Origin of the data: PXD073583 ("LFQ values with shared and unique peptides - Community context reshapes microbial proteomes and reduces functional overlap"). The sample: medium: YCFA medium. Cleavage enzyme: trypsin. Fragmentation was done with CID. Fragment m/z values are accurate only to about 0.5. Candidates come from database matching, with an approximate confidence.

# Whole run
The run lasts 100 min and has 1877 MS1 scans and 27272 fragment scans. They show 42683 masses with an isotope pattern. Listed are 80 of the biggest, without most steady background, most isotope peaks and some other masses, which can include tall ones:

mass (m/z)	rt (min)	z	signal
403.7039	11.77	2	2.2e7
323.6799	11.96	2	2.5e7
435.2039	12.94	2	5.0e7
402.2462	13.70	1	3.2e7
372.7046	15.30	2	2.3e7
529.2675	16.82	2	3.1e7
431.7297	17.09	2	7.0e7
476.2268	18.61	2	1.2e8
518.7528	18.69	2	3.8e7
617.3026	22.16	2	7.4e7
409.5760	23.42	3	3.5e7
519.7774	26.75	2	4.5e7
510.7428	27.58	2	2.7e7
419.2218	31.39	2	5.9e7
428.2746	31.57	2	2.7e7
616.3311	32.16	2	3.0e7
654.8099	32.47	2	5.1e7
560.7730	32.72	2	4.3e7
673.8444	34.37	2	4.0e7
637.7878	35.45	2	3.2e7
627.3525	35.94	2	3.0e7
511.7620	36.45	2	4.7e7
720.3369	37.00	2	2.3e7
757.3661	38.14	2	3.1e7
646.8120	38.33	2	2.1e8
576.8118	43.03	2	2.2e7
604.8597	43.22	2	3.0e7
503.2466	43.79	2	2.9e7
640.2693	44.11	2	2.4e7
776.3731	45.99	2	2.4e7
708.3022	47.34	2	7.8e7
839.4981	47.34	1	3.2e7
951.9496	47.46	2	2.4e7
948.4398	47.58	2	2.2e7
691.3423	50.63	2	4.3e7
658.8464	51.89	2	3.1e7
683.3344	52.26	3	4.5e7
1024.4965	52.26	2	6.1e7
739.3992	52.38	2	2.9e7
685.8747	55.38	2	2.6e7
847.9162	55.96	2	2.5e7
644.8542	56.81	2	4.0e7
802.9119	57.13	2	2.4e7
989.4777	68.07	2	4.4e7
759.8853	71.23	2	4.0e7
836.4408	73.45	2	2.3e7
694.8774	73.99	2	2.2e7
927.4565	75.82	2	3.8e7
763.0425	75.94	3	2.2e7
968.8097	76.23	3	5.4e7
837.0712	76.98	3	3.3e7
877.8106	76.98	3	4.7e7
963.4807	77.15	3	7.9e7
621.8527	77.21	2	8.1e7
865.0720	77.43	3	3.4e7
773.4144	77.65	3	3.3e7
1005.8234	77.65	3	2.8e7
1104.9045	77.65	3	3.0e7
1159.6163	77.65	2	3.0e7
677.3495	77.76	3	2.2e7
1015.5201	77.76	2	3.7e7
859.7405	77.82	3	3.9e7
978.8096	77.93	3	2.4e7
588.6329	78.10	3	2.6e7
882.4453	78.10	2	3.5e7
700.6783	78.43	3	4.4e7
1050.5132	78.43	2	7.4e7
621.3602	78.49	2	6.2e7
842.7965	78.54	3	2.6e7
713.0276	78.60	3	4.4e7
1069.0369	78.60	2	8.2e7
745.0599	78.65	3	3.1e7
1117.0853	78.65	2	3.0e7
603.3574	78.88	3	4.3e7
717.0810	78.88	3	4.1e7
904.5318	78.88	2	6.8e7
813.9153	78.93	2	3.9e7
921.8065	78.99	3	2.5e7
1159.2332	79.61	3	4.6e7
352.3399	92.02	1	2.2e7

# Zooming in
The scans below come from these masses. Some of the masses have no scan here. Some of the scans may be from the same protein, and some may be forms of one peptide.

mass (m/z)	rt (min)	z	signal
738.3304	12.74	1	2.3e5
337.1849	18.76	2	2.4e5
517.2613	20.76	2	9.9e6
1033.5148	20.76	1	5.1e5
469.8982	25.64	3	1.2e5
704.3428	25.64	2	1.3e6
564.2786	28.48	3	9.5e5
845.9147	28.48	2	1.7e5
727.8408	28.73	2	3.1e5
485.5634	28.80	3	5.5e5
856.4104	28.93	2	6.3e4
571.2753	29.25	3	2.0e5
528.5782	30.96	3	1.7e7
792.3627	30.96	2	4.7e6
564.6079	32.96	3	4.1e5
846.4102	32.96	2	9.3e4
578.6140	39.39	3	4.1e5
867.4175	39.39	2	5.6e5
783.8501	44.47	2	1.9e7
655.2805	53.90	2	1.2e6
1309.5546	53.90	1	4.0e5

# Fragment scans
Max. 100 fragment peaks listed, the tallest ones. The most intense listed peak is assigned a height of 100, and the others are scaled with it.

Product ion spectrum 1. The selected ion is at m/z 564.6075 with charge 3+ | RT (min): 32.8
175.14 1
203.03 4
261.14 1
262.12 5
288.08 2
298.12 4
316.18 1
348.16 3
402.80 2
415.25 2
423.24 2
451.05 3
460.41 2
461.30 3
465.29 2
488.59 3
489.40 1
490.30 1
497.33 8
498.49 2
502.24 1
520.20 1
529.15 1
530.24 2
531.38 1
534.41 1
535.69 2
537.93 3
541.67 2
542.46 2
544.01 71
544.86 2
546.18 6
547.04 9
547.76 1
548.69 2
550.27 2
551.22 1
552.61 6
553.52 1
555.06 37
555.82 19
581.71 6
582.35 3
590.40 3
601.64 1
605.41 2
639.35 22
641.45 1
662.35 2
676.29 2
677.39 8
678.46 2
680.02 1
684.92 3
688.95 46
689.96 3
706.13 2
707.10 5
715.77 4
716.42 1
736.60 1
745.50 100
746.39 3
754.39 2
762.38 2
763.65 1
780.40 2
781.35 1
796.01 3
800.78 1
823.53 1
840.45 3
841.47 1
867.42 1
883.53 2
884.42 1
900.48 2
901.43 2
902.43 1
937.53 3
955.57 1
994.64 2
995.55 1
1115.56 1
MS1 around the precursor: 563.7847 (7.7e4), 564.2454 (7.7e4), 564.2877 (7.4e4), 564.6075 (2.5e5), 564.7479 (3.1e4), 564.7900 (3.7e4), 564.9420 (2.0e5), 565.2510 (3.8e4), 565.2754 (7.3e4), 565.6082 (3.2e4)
Ions assigned: y2 +SR = 262.12, y6 = 676.29, y7++ +K = 402.80, y11++ = 581.71, y12++ +D = 639.35, y13++ +V = 688.95, y14++ +I = 745.50, y14+++ = 497.33, y15++ +T = 796.01, b2 +TT = 203.03, b5 +IVD = 530.24, b11++ = 544.01, b14++ +DID = 715.77, b3-H2O = 298.12
Best candidate: TTIVDGEGN(deam)KADIDSR 0.95

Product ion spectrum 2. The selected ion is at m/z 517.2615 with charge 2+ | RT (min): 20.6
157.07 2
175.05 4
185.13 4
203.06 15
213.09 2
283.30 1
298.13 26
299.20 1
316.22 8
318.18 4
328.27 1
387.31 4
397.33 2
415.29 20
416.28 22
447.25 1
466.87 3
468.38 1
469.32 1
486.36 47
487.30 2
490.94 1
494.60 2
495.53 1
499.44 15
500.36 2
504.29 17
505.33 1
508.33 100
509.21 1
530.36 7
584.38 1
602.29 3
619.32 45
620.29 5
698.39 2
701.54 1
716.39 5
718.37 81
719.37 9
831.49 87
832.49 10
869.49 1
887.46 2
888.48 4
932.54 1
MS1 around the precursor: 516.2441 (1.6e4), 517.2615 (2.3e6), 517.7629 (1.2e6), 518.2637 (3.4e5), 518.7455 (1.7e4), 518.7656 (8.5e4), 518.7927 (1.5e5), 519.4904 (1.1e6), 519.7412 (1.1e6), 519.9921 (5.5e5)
Compared with scan 1, this peptide measures about 658.29 Da lighter. The peaks in common include that scan's b2 and b5. Shifted by that mass, divided by the ion's charge: scan 1's y14++ to 416.28 (y8++ here), y15++ to 466.87 (y9++ here).
Ions assigned: y3 +GNK = 318.18, y4 +E = 447.25, y5 +G = 504.29, y6 +D = 619.32, y7 +V = 718.37, y8 +I = 831.49, y8++ = 416.28, y9++ +T = 466.87, b2 +TT = 203.06, b3 +I = 316.22, b4 +V = 415.29, b5 +D = 530.36, b7 +GE = 716.39, b9 +GN = 887.46, y6-NH3 = 602.29, b2-H2O = 185.13, b3-H2O = 298.13, b4-H2O = 397.33, b7-H2O = 698.39, a2 = 175.05, a4 = 387.31, parent-H2O++ = 508.33, y5 iso1 = 505.33, y6 iso1 = 620.29, y7 iso1 = 719.37, y8 iso1 = 832.49
Best candidate: TTIVDGEGNK 0.99

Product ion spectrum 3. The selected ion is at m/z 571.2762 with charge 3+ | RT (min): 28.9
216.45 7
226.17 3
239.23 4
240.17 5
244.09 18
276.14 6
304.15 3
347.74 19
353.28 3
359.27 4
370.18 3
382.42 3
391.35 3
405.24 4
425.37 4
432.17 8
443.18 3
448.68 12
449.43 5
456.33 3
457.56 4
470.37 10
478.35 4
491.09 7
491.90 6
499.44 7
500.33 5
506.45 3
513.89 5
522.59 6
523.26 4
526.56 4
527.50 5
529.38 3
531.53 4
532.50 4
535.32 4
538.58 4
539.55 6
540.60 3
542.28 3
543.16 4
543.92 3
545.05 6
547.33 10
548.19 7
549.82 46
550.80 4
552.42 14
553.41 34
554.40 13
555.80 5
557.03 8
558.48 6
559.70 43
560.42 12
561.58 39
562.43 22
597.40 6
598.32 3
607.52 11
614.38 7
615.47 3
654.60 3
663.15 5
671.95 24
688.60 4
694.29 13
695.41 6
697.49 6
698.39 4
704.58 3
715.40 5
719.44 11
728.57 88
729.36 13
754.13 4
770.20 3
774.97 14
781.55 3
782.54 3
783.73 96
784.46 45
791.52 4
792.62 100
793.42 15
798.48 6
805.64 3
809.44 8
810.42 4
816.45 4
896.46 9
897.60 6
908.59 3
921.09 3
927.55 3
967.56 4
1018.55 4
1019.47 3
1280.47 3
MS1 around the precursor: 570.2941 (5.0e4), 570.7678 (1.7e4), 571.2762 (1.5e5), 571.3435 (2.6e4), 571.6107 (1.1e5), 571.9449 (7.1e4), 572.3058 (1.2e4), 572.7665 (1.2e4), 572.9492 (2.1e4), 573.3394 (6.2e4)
Ions assigned: y2 +EK = 276.14, y3 +R = 432.17, y4 +D = 547.33, y5 +F = 694.29, y5++ = 347.74, y6 +D = 809.44, y7 +S = 896.46, y7++ = 448.68, y9++ +TT = 549.82, y10++ +D = 607.52, y11++ +E = 671.95, y12++ +I = 728.57, y13++ +Q = 792.62, b3 +KQI = 370.18, b5 +ED = 614.38, b6 +T = 715.40, b7 +T = 816.45, b9 +SD = 1018.55, b11 +FD = 1280.47, b13++ +RE = 783.73, b2-H2O = 239.23, b5 iso1 = 615.47, y5 iso1 = 695.41, y6 iso1 = 810.42, y7 iso1 = 897.60
Best candidate: KQIEDTTSDFDREK 0.99

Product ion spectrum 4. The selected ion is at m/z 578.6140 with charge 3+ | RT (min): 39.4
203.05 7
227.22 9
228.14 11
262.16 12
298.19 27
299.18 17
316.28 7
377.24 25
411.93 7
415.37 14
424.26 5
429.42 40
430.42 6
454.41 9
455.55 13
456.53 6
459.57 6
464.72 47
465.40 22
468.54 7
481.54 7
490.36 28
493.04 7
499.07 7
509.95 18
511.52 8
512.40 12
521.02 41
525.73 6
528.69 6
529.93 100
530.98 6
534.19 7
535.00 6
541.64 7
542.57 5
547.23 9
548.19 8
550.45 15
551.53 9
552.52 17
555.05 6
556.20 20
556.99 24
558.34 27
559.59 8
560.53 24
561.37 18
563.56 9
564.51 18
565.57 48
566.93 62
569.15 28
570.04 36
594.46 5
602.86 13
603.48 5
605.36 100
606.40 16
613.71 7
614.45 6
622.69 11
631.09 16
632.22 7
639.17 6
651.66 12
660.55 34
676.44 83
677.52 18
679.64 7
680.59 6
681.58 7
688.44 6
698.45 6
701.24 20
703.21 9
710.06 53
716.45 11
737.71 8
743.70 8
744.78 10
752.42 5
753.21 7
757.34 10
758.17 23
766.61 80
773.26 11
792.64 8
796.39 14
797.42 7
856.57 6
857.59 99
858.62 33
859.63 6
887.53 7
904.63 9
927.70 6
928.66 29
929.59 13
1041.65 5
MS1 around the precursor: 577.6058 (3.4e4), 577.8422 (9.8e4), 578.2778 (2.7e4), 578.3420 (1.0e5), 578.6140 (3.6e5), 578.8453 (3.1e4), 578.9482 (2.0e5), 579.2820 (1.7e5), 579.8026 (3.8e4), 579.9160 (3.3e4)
Relative to scan 1, this peptide measures about 42.02 Da heavier. Shared peaks include scan 1's y2 and y6. Moved by the same mass, divided by the ion's charge: scan 1's y7++ to 424.26, y11++ to 602.86, y12++ to 660.55, y13++ to 710.06, y14++ to 766.61.
Ions assigned: y2 +SR = 262.16, y3 +D = 377.24, y4 +I = 490.36, y5 +D = 605.36, y6 +A = 676.44, y7++ +K(carb) = 424.26, y8++ +N = 481.54, y9++ +G = 509.95, y11++ +GE = 602.86, y12++ +D = 660.55, y13++ +V = 710.06, y14++ +I = 766.61, b3 +TTI = 316.28, b4 +V = 415.37, b7 +DGE = 716.45, b9 +GN = 887.53, b10++ +K(carb) = 529.93, b11++ +A = 565.57, b3-H2O = 298.19, b5-H2O = 512.40, b7-H2O = 698.45, b10-H2O++ = 521.02, a7 = 688.44, y5 iso1 = 606.40, y6 iso1 = 677.52
Best candidate: TTIVDGEGNK(carb)ADIDSR 0.90

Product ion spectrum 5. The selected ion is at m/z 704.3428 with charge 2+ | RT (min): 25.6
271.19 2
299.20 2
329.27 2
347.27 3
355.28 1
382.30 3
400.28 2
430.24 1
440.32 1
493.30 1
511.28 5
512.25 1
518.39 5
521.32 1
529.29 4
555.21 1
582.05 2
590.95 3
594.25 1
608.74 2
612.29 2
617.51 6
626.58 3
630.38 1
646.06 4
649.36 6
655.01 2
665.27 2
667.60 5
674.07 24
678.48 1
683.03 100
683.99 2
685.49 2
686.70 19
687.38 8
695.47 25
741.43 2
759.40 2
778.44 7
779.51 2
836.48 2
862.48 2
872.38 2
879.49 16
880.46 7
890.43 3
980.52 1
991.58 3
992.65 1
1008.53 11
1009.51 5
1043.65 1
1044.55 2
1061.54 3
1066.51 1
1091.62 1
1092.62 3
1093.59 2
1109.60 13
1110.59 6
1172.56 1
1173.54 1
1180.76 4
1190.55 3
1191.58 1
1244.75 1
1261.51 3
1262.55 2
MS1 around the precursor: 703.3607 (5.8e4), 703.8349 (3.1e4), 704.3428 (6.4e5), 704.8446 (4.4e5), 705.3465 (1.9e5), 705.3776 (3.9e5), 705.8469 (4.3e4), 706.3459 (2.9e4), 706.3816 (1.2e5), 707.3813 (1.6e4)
Ions assigned: y3 +EAK = 347.27, y4 +K(carb) = 518.39, y5 +M = 649.36, y6 +E = 778.44, y7 +T = 879.49, y8 +E = 1008.53, y9 +T = 1109.60, y10 +A = 1180.76, y10++ = 590.95, y11++ +A = 626.58, y12++ +G = 655.01, b4 = 299.20, b6 +TE = 529.29, b7 +T = 630.38, b8 +E = 759.40, b9 +M = 890.43, b10 +K(carb) = 1061.54, b11 +E = 1190.55, b12 +A = 1261.51, y3-H2O = 329.27, y8-NH3 = 991.58, y9-NH3 = 1092.62, b5-H2O = 382.30, b6-H2O = 511.28, b7-H2O = 612.29, parent-H2O++ = 695.47, b6-H2O iso1 = 512.25, y6 iso1 = 779.51, y7 iso1 = 880.46, y8-NH3 iso1 = 992.65, y8 iso1 = 1009.51, y9-NH3 iso1 = 1093.59, y9 iso1 = 1110.59, b11 iso1 = 1191.58, b12 iso1 = 1262.55
Best candidate: VGAATETEMK(carb)EAK 0.90

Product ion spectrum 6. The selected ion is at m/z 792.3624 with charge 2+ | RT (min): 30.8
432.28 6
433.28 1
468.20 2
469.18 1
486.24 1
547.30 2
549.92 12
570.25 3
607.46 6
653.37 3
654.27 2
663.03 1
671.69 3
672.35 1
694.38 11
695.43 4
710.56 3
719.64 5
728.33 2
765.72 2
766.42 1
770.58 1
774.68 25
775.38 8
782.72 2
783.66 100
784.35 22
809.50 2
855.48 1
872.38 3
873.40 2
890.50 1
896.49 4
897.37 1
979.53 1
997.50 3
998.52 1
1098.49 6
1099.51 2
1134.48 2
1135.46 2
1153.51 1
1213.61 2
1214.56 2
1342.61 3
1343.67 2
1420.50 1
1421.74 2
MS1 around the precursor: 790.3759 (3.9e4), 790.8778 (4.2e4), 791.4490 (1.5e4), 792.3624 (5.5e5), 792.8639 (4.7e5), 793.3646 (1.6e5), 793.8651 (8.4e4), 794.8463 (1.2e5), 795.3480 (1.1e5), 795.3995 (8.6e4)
Compared with scan 3, this peptide measures about 128.10 Da lighter. Shared peaks include that scan's y3, y4, y5, y7, y9++, y10++, y11++ and y12++.
Ions assigned: y3 +REK = 432.28, y4 +D = 547.30, y5 +F = 694.38, y7 +SD = 896.49, y8 +T = 997.50, y9 +T = 1098.49, y9++ = 549.92, y10 +D = 1213.61, y10++ = 607.46, y11 +E = 1342.61, y11++ = 671.69, y12++ +I = 728.33, b7 = 775.38, b4-H2O = 468.20, b5-NH3 = 570.25, b8-H2O = 872.38, parent-H2O++ = 783.66, y3 iso1 = 433.28, y5 iso1 = 695.43, y7 iso1 = 897.37, y8 iso1 = 998.52, y9 iso1 = 1099.51, y10 iso1 = 1214.56, y11 iso1 = 1343.67
Best candidate: QIEDTTSDFDREK 0.99

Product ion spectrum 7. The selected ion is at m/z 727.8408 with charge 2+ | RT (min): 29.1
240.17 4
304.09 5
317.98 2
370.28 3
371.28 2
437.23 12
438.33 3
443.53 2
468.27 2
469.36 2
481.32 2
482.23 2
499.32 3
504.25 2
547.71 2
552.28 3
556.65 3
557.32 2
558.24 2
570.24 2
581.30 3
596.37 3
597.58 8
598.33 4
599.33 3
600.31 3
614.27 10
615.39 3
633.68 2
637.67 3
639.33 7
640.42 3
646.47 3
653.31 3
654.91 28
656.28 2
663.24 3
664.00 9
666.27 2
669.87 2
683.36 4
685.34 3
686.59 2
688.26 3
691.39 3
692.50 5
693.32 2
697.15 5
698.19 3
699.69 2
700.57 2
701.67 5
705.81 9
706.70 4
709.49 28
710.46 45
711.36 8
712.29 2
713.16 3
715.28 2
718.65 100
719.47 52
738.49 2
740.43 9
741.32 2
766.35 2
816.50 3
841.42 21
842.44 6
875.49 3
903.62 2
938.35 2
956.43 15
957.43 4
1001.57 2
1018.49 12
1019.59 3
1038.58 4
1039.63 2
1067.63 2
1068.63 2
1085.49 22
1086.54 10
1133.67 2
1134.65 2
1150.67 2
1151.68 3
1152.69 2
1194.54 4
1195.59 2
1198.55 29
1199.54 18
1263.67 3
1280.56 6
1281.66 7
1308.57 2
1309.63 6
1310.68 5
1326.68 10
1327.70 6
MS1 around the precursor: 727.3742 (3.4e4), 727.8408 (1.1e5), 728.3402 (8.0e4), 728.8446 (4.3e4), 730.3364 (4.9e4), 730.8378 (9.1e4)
Relative to scan 3, the neutral mass is about 257.14 Da lighter. Shared peaks include that scan's b3, b5, b7, b9 and b11. Moved by the same mass, divided by the ion's charge: scan 3's y5 to 437.23 (y3 here), y6 to 552.28 (y4 here), y7 to 639.33 (y5 here), y13++ to 664.00 (y11++ here).
Ions assigned: y3 +FDR = 437.23, y4 +D = 552.28, y5 +S = 639.33, y6 +T = 740.43, y7 +T = 841.42, y8 +D = 956.43, y9 +E = 1085.49, y10 +I = 1198.55, y11 +Q = 1326.68, y11++ = 664.00, b3 +KQI = 370.28, b4 +E = 499.32, b5 +D = 614.27, b7 +TT = 816.50, b8 +S = 903.62, b9 +D = 1018.49, b11 +FD = 1280.56, y8-H2O = 938.35, y11-H2O = 1308.57, y11-NH3 = 1309.63, y11-H2O++ = 654.91, b2-NH3 = 240.17, b4-H2O = 481.32, b5-H2O = 596.37, a8 = 875.49, parent-H2O++ = 718.65, y3 iso1 = 438.33, b5 iso1 = 615.39, y5 iso1 = 640.42, y6 iso1 = 741.32, y7 iso1 = 842.44, y8 iso1 = 957.43, b9 iso1 = 1019.59, y9 iso1 = 1086.54, y10 iso1 = 1199.54, y11-NH3 iso1 = 1310.68, y11 iso1 = 1327.70
Best candidate: KQIEDTTSDFDR 0.99

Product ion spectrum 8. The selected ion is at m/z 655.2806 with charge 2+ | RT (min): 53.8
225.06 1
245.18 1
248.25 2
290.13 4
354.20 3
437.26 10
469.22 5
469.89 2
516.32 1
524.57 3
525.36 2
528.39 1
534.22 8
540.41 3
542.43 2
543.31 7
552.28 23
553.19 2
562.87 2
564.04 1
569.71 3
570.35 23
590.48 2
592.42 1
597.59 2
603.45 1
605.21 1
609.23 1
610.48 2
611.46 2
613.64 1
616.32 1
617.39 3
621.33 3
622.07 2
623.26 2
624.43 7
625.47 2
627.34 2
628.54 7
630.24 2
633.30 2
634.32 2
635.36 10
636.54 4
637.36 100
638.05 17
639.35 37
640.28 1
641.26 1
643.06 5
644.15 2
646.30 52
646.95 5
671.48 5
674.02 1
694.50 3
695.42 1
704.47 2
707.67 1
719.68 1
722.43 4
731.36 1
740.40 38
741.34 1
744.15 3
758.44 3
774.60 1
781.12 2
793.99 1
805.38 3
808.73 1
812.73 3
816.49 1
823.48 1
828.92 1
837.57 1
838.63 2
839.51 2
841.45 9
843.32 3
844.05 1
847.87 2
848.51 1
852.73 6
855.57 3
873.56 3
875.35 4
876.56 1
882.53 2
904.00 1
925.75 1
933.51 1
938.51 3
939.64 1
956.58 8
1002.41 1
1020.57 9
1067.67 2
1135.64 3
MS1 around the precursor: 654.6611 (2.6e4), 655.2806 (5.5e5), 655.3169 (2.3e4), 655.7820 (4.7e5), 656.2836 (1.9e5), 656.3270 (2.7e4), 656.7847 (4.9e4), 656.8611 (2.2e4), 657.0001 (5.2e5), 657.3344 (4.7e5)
Relative to scan 7, this peptide measures about 145.12 Da lighter. Recurring here: that scan's y3, y4, y5, y6, y7 and y8. Moved by the same mass: that scan's b4 to 354.20 (b3 here), b5 to 469.22 (b4 here), b7 to 671.48 (b6 here), b8 to 758.44 (b7 here), b9 to 873.56 (b8 here).
Ions assigned: y2 +DR = 290.13, y3 +F = 437.26, y4 +D = 552.28, y5 +S = 639.35, y6 +T = 740.40, y7 +T = 841.45, y8 +D = 956.58, y9++ +E = 543.31, b3 +(pyro)-QIE = 354.20, b4 +D = 469.22, b5 +T = 570.35, b6 +T = 671.48, b7 +S = 758.44, b8 +D = 873.56, b9 +F = 1020.57, b10 +D = 1135.64, y5-H2O = 621.33, y6-H2O = 722.43, y8-H2O = 938.51, y4-H2O or y9-H2O++ = 534.22, parent-H2O++ = 646.30, y4 iso1 = 553.19, y5 iso1 = 640.28, y8-H2O iso1 = 939.64
Best candidate: (pyro)-QIEDTTSDFDR 0.99

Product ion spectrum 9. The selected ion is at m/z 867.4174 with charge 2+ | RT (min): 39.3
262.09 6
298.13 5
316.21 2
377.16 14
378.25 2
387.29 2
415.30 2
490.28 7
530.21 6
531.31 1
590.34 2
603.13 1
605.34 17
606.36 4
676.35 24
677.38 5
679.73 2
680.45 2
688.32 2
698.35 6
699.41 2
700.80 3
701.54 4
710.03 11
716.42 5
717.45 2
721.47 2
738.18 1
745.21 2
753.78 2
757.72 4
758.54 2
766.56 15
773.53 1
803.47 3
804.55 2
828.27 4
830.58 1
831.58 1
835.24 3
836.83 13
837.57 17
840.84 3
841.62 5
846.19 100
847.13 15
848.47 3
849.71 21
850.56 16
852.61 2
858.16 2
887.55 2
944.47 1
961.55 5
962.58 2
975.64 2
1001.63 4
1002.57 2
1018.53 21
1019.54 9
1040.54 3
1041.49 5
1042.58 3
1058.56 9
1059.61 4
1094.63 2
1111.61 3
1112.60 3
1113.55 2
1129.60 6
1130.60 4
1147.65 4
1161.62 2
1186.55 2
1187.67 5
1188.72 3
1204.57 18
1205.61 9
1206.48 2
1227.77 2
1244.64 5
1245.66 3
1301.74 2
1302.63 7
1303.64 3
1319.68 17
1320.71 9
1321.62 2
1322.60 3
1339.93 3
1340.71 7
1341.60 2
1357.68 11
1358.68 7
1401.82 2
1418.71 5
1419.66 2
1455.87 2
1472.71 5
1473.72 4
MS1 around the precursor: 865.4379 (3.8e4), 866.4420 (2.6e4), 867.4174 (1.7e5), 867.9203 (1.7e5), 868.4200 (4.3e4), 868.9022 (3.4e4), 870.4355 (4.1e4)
The same neutral mass as scan 4, at another charge and at about the same time. Recurring here: that scan's b9, y2, y3, y4, y5, y6, y13++ and y14++.
Ions assigned: y2 +SR = 262.09, y3 +D = 377.16, y4 +I = 490.28, y5 +D = 605.34, y6 +A = 676.35, y8 +NK(carb) = 961.55, y9 +G = 1018.53, y10 +E = 1147.65, y11 +G = 1204.57, y12 +D = 1319.68, y13 +V = 1418.71, y13++ = 710.03, y14++ +I = 766.56, b3 +TTI = 316.21, b4 +V = 415.30, b5 +D = 530.21, b7 +GE = 716.42, b9 +GN = 887.55, b10 +K(carb) = 1058.56, b12 +AD = 1244.64, b13 +I = 1357.68, b14 +D = 1472.71, y12-NH3 = 1302.63, b3-H2O = 298.13, b7-H2O = 698.35, b10-H2O = 1040.54, b10-NH3 = 1041.49, b11-H2O = 1111.61, b11-NH3 = 1112.60, b13-NH3 = 1340.71, y3 iso1 = 378.25, b5 iso1 = 531.31, y5 iso1 = 606.36, y6 iso1 = 677.38, b7-H2O iso1 = 699.41, b7 iso1 = 717.45, y8 iso1 = 962.58, y9 iso1 = 1019.54, b10-NH3 iso1 = 1042.58, b10 iso1 = 1059.61, b11-NH3 iso1 = 1113.55, y11 iso1 = 1205.61, b12 iso1 = 1245.66, y12-NH3 iso1 = 1303.64, y12 iso1 = 1320.71, b13-NH3 iso1 = 1341.60, b13 iso1 = 1358.68, y13 iso1 = 1419.66, b14 iso1 = 1473.72
Best candidate: TTIVDGEGNK(carb)ADIDSR 0.90

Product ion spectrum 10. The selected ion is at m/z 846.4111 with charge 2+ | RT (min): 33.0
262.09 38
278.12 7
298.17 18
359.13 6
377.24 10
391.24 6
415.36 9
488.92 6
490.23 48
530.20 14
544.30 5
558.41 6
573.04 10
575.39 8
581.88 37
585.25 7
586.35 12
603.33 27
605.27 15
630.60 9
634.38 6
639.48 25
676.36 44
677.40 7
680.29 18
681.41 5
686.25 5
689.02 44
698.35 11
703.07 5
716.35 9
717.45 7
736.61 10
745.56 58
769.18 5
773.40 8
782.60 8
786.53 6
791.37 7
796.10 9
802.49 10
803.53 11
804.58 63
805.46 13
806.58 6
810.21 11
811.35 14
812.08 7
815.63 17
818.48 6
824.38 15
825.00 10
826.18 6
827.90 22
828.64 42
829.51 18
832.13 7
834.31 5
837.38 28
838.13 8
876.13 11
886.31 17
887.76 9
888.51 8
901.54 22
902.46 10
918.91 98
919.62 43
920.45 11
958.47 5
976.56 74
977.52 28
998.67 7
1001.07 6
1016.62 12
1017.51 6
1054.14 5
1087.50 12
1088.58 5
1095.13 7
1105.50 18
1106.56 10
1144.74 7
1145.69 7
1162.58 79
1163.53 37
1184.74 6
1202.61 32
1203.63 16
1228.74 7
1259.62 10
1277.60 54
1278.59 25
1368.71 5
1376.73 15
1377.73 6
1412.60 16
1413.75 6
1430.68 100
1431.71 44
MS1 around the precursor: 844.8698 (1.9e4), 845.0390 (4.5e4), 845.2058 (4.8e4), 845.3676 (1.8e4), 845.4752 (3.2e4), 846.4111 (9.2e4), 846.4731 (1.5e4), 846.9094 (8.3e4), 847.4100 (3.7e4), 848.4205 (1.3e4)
The same neutral mass as scan 1, at another charge and at about the same time. Shared peaks include scan 1's b5, y2, y6, y11++, y12++, y13++, y14++ and y15++.
Ions assigned: y2 +SR = 262.09, y3 +D = 377.24, y4 +I = 490.23, y5 +D = 605.27, y6 +A = 676.36, y7 +K = 804.58, y8 +N(deam) = 919.62, y9 +G = 976.56, y9++ = 488.92, y10 +E = 1105.50, y11 +G = 1162.58, y11++ = 581.88, y12 +D = 1277.60, y12++ = 639.48, y13 +V = 1376.73, y13++ = 689.02, y14++ +I = 745.56, y15++ +T = 796.10, b4 = 415.36, b5 +D = 530.20, b7 +GE = 716.35, b8 +G = 773.40, b9 +N(deam) = 888.51, b10 +K = 1016.62, b12 +AD = 1202.61, b14 +ID = 1430.68, y3-H2O = 359.13, y7-H2O = 786.53, y9-H2O = 958.47, y12-H2O = 1259.62, b3-H2O = 298.17, b7-H2O = 698.35, b14-H2O = 1412.60, b11 or y10-H2O = 1087.50, parent-H2O++ = 837.38, y6 iso1 = 677.40, y7 iso1 = 805.46, y8 iso1 = 920.45, y9 iso1 = 977.52, b10 iso1 = 1017.51, y10 iso1 = 1106.56, y11 iso1 = 1163.53, b12 iso1 = 1203.63, y12 iso1 = 1278.59, y13 iso1 = 1377.73, b14 iso1 = 1431.71
Best candidate: TTIVDGEGN(deam)KADIDSR 0.99

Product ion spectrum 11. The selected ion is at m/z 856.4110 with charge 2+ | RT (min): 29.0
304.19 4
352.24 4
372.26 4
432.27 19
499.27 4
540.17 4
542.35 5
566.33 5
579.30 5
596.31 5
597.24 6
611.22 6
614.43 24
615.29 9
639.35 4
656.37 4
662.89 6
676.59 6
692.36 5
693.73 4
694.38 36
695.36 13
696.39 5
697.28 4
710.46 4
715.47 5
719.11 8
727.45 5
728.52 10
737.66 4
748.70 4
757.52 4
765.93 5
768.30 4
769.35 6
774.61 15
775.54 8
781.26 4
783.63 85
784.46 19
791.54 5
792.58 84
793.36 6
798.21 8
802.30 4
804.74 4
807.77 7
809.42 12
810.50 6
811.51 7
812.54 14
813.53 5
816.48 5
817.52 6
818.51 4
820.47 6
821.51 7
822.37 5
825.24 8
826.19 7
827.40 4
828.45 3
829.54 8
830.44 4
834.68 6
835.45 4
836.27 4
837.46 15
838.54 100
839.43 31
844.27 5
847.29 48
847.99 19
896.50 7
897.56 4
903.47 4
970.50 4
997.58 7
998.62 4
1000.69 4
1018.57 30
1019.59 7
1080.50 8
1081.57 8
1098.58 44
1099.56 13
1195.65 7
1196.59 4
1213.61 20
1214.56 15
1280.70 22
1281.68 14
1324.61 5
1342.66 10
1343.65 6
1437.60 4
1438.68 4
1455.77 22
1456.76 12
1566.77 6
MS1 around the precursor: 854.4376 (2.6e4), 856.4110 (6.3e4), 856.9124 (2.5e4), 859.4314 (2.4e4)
The same neutral mass as scan 3, in a different charge state and at about the same time. Shared peaks include that scan's b9, b11, y3, y5, y6, y7, y12++ and y13++.
Ions assigned: y3 +REK = 432.27, y5 +FD = 694.38, y6 +D = 809.42, y7 +S = 896.50, y8 +T = 997.58, y9 +T = 1098.58, y10 +D = 1213.61, y11 +E = 1342.66, y12 +I = 1455.77, y12++ = 728.52, y13++ +Q = 792.58, b5 = 614.43, b6 +T = 715.47, b7 +T = 816.48, b8 +S = 903.47, b9 +D = 1018.57, b11 +FD = 1280.70, y6-H2O = 791.54, y9-H2O = 1080.50, y9-NH3 = 1081.57, y10-H2O = 1195.65, y11-H2O = 1324.61, y13-NH3 = 1566.77, b3-H2O = 352.24, b5-H2O = 596.31, b13-H2O++ = 774.61, b13++ or y13-H2O++ = 783.63, parent-H2O++ = 847.29, b5 iso1 = 615.29, y5 iso1 = 695.36, y6 iso1 = 810.50, y7 iso1 = 897.56, y8 iso1 = 998.62, b9 iso1 = 1019.59, y9 iso1 = 1099.56, y10 iso1 = 1214.56, b11 iso1 = 1281.68, y11 iso1 = 1343.65, y12 iso1 = 1456.76
Best candidate: KQIEDTTSDFDREK 0.99

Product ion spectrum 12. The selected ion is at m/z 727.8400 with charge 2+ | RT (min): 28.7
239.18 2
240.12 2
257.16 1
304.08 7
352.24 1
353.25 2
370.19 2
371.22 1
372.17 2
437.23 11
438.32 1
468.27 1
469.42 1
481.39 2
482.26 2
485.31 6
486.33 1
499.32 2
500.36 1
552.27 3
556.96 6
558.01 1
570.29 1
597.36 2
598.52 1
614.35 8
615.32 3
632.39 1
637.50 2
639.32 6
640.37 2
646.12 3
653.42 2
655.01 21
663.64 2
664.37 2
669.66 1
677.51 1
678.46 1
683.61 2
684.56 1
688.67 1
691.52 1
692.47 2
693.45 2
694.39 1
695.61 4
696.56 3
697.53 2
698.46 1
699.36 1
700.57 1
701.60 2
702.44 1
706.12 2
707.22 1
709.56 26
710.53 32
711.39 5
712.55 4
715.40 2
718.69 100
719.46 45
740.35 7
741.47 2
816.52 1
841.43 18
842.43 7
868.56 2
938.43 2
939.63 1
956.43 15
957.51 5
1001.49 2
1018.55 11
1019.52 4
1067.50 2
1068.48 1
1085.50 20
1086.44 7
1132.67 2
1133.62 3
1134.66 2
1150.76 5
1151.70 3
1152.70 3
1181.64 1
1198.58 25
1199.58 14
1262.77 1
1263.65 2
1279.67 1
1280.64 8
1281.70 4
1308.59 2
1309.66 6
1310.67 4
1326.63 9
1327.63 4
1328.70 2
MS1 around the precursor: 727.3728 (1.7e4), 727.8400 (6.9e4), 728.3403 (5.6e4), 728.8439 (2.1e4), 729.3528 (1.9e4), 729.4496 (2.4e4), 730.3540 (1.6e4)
Same precursor as scan 7 and at about the same time. The peaks in common include that scan's y4, y5, y6, y7, y8, y9, y10 and y11.
Ions assigned: y3 +FDR = 437.23, y4 +D = 552.27, y5 +S = 639.32, y6 +T = 740.35, y7 +T = 841.43, y8 +D = 956.43, y9 +E = 1085.50, y10 +I = 1198.58, y11 +Q = 1326.63, b4 = 499.32, b5 +D = 614.35, b6 +T = 715.40, b9 +TSD = 1018.55, b11 +FD = 1280.64, y9-H2O = 1067.50, y11-H2O = 1308.59, y11-NH3 = 1309.66, y11-H2O++ = 655.01, b2-H2O = 239.18, b5-NH3 = 597.36, parent-H2O++ = 718.69, y3 iso1 = 438.32, b4 iso1 = 500.36, b5-NH3 iso1 = 598.52, b5 iso1 = 615.32, y5 iso1 = 640.37, y6 iso1 = 741.47, y7 iso1 = 842.43, y8 iso1 = 957.51, b9 iso1 = 1019.52, y9 iso1 = 1086.44, y10 iso1 = 1199.58, b11 iso1 = 1281.70, y11-NH3 iso1 = 1310.67, y11 iso1 = 1327.63
Best candidate: KQIEDTTSDFDR 0.99

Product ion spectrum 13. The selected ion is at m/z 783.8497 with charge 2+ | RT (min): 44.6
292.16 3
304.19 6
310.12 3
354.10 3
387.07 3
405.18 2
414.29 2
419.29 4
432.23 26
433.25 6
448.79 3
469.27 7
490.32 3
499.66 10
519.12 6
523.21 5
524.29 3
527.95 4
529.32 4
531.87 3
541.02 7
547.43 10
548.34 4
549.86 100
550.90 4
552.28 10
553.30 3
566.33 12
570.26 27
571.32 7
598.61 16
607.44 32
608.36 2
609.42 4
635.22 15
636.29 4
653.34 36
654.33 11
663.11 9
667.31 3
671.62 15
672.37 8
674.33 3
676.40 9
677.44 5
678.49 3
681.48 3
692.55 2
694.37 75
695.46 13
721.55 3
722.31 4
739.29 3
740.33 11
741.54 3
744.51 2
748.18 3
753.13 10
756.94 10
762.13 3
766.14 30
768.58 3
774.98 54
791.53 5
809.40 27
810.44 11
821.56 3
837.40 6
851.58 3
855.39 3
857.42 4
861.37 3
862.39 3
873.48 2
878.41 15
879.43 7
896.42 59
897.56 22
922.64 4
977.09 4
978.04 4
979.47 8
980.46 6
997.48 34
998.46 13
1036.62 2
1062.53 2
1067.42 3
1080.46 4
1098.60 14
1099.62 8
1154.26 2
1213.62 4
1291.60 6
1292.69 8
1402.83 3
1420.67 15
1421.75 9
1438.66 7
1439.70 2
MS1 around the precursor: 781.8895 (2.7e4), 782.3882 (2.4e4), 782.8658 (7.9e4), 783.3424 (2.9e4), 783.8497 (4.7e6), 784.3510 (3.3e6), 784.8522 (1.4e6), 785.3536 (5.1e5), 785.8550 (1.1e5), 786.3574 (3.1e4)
Relative to scan 6, the neutral mass is about 17.03 Da lighter. The peaks in common include scan 6's y4, y5, y7, y8, y9, y9++, y10 and y10++.
Ions assigned: y3 +REK = 432.23, y4 +D = 547.43, y5 +F = 694.37, y6 +D = 809.40, y6++ = 405.18, y7 +S = 896.42, y8 +T = 997.48, y9 +T = 1098.60, y9++ = 549.86, y10 +D = 1213.62, y10++ = 607.44, b3 +(pyro)-QIE = 354.10, b4 +D = 469.27, b5 +T = 570.26, b8 +TSD = 873.48, b11 +FDR = 1291.60, b12 +E = 1420.67, y3-H2O = 414.29, y4-H2O = 529.32, y5-H2O = 676.40, y7-H2O = 878.41, y8-H2O = 979.47, y9-H2O = 1080.46, y12-NH3 = 1438.66, b5-H2O = 552.28, b6-H2O = 653.34, b7-H2O = 740.33, b8-H2O = 855.39, parent-H2O++ = 774.98, y3 iso1 = 433.25, y4 iso1 = 548.34, b5 iso1 = 571.32, y5 iso1 = 695.46, y6 iso1 = 810.44, y7 iso1 = 897.56, y8 iso1 = 998.46, y9 iso1 = 1099.62, b12 iso1 = 1421.75, y12-NH3 iso1 = 1439.70
Best candidate: (pyro)-QIEDTTSDFDREK 0.99

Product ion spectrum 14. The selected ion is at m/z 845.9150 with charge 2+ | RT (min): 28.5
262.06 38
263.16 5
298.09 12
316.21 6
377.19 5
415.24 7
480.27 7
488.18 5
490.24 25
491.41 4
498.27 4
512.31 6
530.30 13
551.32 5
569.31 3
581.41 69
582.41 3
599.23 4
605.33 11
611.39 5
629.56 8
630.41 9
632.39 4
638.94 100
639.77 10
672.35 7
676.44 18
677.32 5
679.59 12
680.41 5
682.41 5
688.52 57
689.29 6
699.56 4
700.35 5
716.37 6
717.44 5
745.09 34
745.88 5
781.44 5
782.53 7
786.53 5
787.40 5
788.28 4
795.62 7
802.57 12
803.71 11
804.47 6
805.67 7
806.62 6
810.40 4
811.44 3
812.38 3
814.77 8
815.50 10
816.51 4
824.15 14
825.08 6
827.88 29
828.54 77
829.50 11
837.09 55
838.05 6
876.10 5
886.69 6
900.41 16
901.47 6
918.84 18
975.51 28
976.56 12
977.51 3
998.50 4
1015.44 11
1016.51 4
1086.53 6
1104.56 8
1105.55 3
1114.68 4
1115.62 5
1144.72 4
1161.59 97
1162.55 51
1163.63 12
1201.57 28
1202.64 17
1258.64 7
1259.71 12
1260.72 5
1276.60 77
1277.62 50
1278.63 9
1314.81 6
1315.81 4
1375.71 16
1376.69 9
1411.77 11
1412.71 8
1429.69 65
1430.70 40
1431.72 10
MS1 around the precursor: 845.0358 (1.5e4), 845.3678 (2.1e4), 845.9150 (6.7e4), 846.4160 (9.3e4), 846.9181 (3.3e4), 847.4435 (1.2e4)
Against scan 1, this peptide measures about 0.99 Da lighter. Recurring here: scan 1's b5, y2, y6, y11++, y12++, y13++ and y14++.
Ions assigned: y2 +SR = 262.06, y3 +D = 377.19, y4 +I = 490.24, y5 +D = 605.33, y6 +A = 676.44, y7 +K = 804.47, y9 +GN = 975.51, y10 +E = 1104.56, y11 +G = 1161.59, y11++ = 581.41, y12 +D = 1276.60, y12++ = 638.94, y13 +V = 1375.71, y13++ = 688.52, y14++ +I = 745.09, b3 +TTI = 316.21, b4 +V = 415.24, b5 +D = 530.30, b7 +GE = 716.37, b10 +GNK = 1015.44, b12 +AD = 1201.57, b13 +I = 1314.81, b14 +D = 1429.69, y7-NH3 = 787.40, y8-H2O = 900.41, y12-H2O = 1258.64, b3-H2O = 298.09, b5-H2O = 512.31, b6-H2O = 569.31, b10-NH3 = 998.50, b14-H2O = 1411.77, parent-H2O++ = 837.09, y4 iso1 = 491.41, y6 iso1 = 677.32, y9 iso1 = 976.56, b10 iso1 = 1016.51, y10 iso1 = 1105.55, y11 iso1 = 1162.55, b12 iso1 = 1202.64, y12 iso1 = 1277.62, b13 iso1 = 1315.81, y13 iso1 = 1376.69, b14 iso1 = 1430.70
Best candidate: TTIVDGEGNKADIDSR 0.99

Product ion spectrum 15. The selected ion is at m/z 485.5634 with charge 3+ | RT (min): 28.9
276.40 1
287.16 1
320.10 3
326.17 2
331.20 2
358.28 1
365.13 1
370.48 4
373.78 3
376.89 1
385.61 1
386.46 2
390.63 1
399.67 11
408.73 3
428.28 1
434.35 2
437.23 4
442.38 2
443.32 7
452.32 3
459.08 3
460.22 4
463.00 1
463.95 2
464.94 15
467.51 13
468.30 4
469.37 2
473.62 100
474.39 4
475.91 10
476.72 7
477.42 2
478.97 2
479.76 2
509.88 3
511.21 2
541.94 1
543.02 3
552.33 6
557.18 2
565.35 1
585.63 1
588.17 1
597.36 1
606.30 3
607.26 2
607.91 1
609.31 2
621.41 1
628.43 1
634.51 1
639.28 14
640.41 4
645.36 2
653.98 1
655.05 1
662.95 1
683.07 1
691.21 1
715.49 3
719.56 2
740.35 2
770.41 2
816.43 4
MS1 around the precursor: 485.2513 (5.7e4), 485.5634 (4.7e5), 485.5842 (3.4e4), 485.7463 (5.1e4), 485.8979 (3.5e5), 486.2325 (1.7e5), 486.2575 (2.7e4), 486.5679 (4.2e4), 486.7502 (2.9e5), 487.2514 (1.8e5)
The same neutral mass as scan 7, in a different charge state and at about the same time. Recurring here: scan 7's b7, y3, y4 and y5.
Ions assigned: y3 +FDR = 437.23, y4 +D = 552.33, y5 +S = 639.28, b6 = 715.49, b7 +T = 816.43, b7++ = 408.73, b8++ +S = 452.32, b9++ +D = 509.88, b7-H2O++ = 399.67, y5 iso1 = 640.41
Best candidate: KQIEDTTSDFDR 0.99

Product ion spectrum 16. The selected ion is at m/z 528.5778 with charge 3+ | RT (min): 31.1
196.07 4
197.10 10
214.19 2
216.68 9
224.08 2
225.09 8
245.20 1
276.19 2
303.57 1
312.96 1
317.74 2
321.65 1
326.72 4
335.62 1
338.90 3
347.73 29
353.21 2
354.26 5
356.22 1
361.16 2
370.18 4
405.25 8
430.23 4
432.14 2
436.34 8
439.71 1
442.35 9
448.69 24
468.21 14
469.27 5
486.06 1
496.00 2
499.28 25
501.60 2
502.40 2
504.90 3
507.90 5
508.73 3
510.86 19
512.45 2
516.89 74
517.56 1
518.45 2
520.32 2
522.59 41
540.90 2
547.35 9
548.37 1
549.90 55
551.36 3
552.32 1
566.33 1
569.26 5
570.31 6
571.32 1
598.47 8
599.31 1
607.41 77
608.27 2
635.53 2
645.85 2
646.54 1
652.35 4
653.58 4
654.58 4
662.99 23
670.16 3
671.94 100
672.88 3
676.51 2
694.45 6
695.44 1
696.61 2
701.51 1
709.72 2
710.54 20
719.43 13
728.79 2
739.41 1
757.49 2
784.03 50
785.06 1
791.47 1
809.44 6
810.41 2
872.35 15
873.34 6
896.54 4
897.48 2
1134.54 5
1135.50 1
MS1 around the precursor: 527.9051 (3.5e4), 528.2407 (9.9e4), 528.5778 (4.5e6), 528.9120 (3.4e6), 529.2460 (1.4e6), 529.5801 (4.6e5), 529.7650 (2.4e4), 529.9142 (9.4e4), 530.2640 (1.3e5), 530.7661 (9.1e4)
The same neutral mass as scan 6, in a different charge state and at about the same time. Shared peaks include that scan's y3, y4, y5, y7, y9++, y10++ and y11++.
Ions assigned: y3 +REK = 432.14, y3++ = 216.68, y4 +D = 547.35, y5 +F = 694.45, y5++ = 347.73, y6 +D = 809.44, y7 +S = 896.54, y7++ = 448.69, y8++ +T = 499.28, y9++ +T = 549.90, y10++ +D = 607.41, y11++ +E = 671.94, y10-H2O++ = 598.47, y11-H2O++ = 662.99, y11-H2O+++ = 442.35, b2-H2O = 224.08, b2-NH3 = 225.09, b3-H2O = 353.21, b3-NH3 = 354.26, b4-H2O = 468.21, b5-H2O = 569.26, b5-NH3 = 570.31, b8-H2O = 872.35, b10-H2O = 1134.54, b12-H2O++ = 710.54, b12++ or y12-H2O++ = 719.43, parent-H2O+++ = 522.59, y4 iso1 = 548.37, b5-NH3 iso1 = 571.32, y5 iso1 = 695.44, y6 iso1 = 810.41, b8-H2O iso1 = 873.34, y7 iso1 = 897.48, b10-H2O iso1 = 1135.50
Best candidate: QIEDTTSDFDREK 0.99

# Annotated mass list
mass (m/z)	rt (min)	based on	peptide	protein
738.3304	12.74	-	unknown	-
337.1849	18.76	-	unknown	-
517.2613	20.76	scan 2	TTIVDGEGNK	groEL
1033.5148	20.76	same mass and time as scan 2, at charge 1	TTIVDGEGNK	groEL
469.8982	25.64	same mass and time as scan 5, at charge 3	VGAATETEMK(carb)EAK	groEL
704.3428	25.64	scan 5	VGAATETEMK(carb)EAK	groEL
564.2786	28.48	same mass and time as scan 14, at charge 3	TTIVDGEGNKADIDSR	groEL
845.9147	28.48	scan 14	TTIVDGEGNKADIDSR	groEL
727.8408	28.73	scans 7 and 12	KQIEDTTSDFDR	groEL
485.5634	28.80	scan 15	KQIEDTTSDFDR	groEL
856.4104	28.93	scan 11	KQIEDTTSDFDREK	groEL
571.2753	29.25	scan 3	KQIEDTTSDFDREK	groEL
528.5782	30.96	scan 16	QIEDTTSDFDREK	groEL
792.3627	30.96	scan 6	QIEDTTSDFDREK	groEL
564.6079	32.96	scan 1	TTIVDGEGN(deam)KADIDSR	groEL
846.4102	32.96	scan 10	TTIVDGEGN(deam)KADIDSR	groEL
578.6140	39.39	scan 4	TTIVDGEGNK(carb)ADIDSR	groEL
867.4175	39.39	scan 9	TTIVDGEGNK(carb)ADIDSR	groEL
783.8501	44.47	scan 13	(pyro)-QIEDTTSDFDREK	groEL
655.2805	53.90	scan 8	(pyro)-QIEDTTSDFDR	groEL
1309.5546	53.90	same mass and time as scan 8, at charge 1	(pyro)-QIEDTTSDFDR	groEL

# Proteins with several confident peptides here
- Scans 1, 2, 3, 4, 5, 6, 7, 8, 9, 10, 11, 12, 13, 14, 15 and 16: 7 peptides of Chaperonin GroEL (groEL, A0A1M5YVS5, Butyrivibrio fibrisolvens). These scans cover residues 328-343, 349-362 and 379-391 of its 538 residues.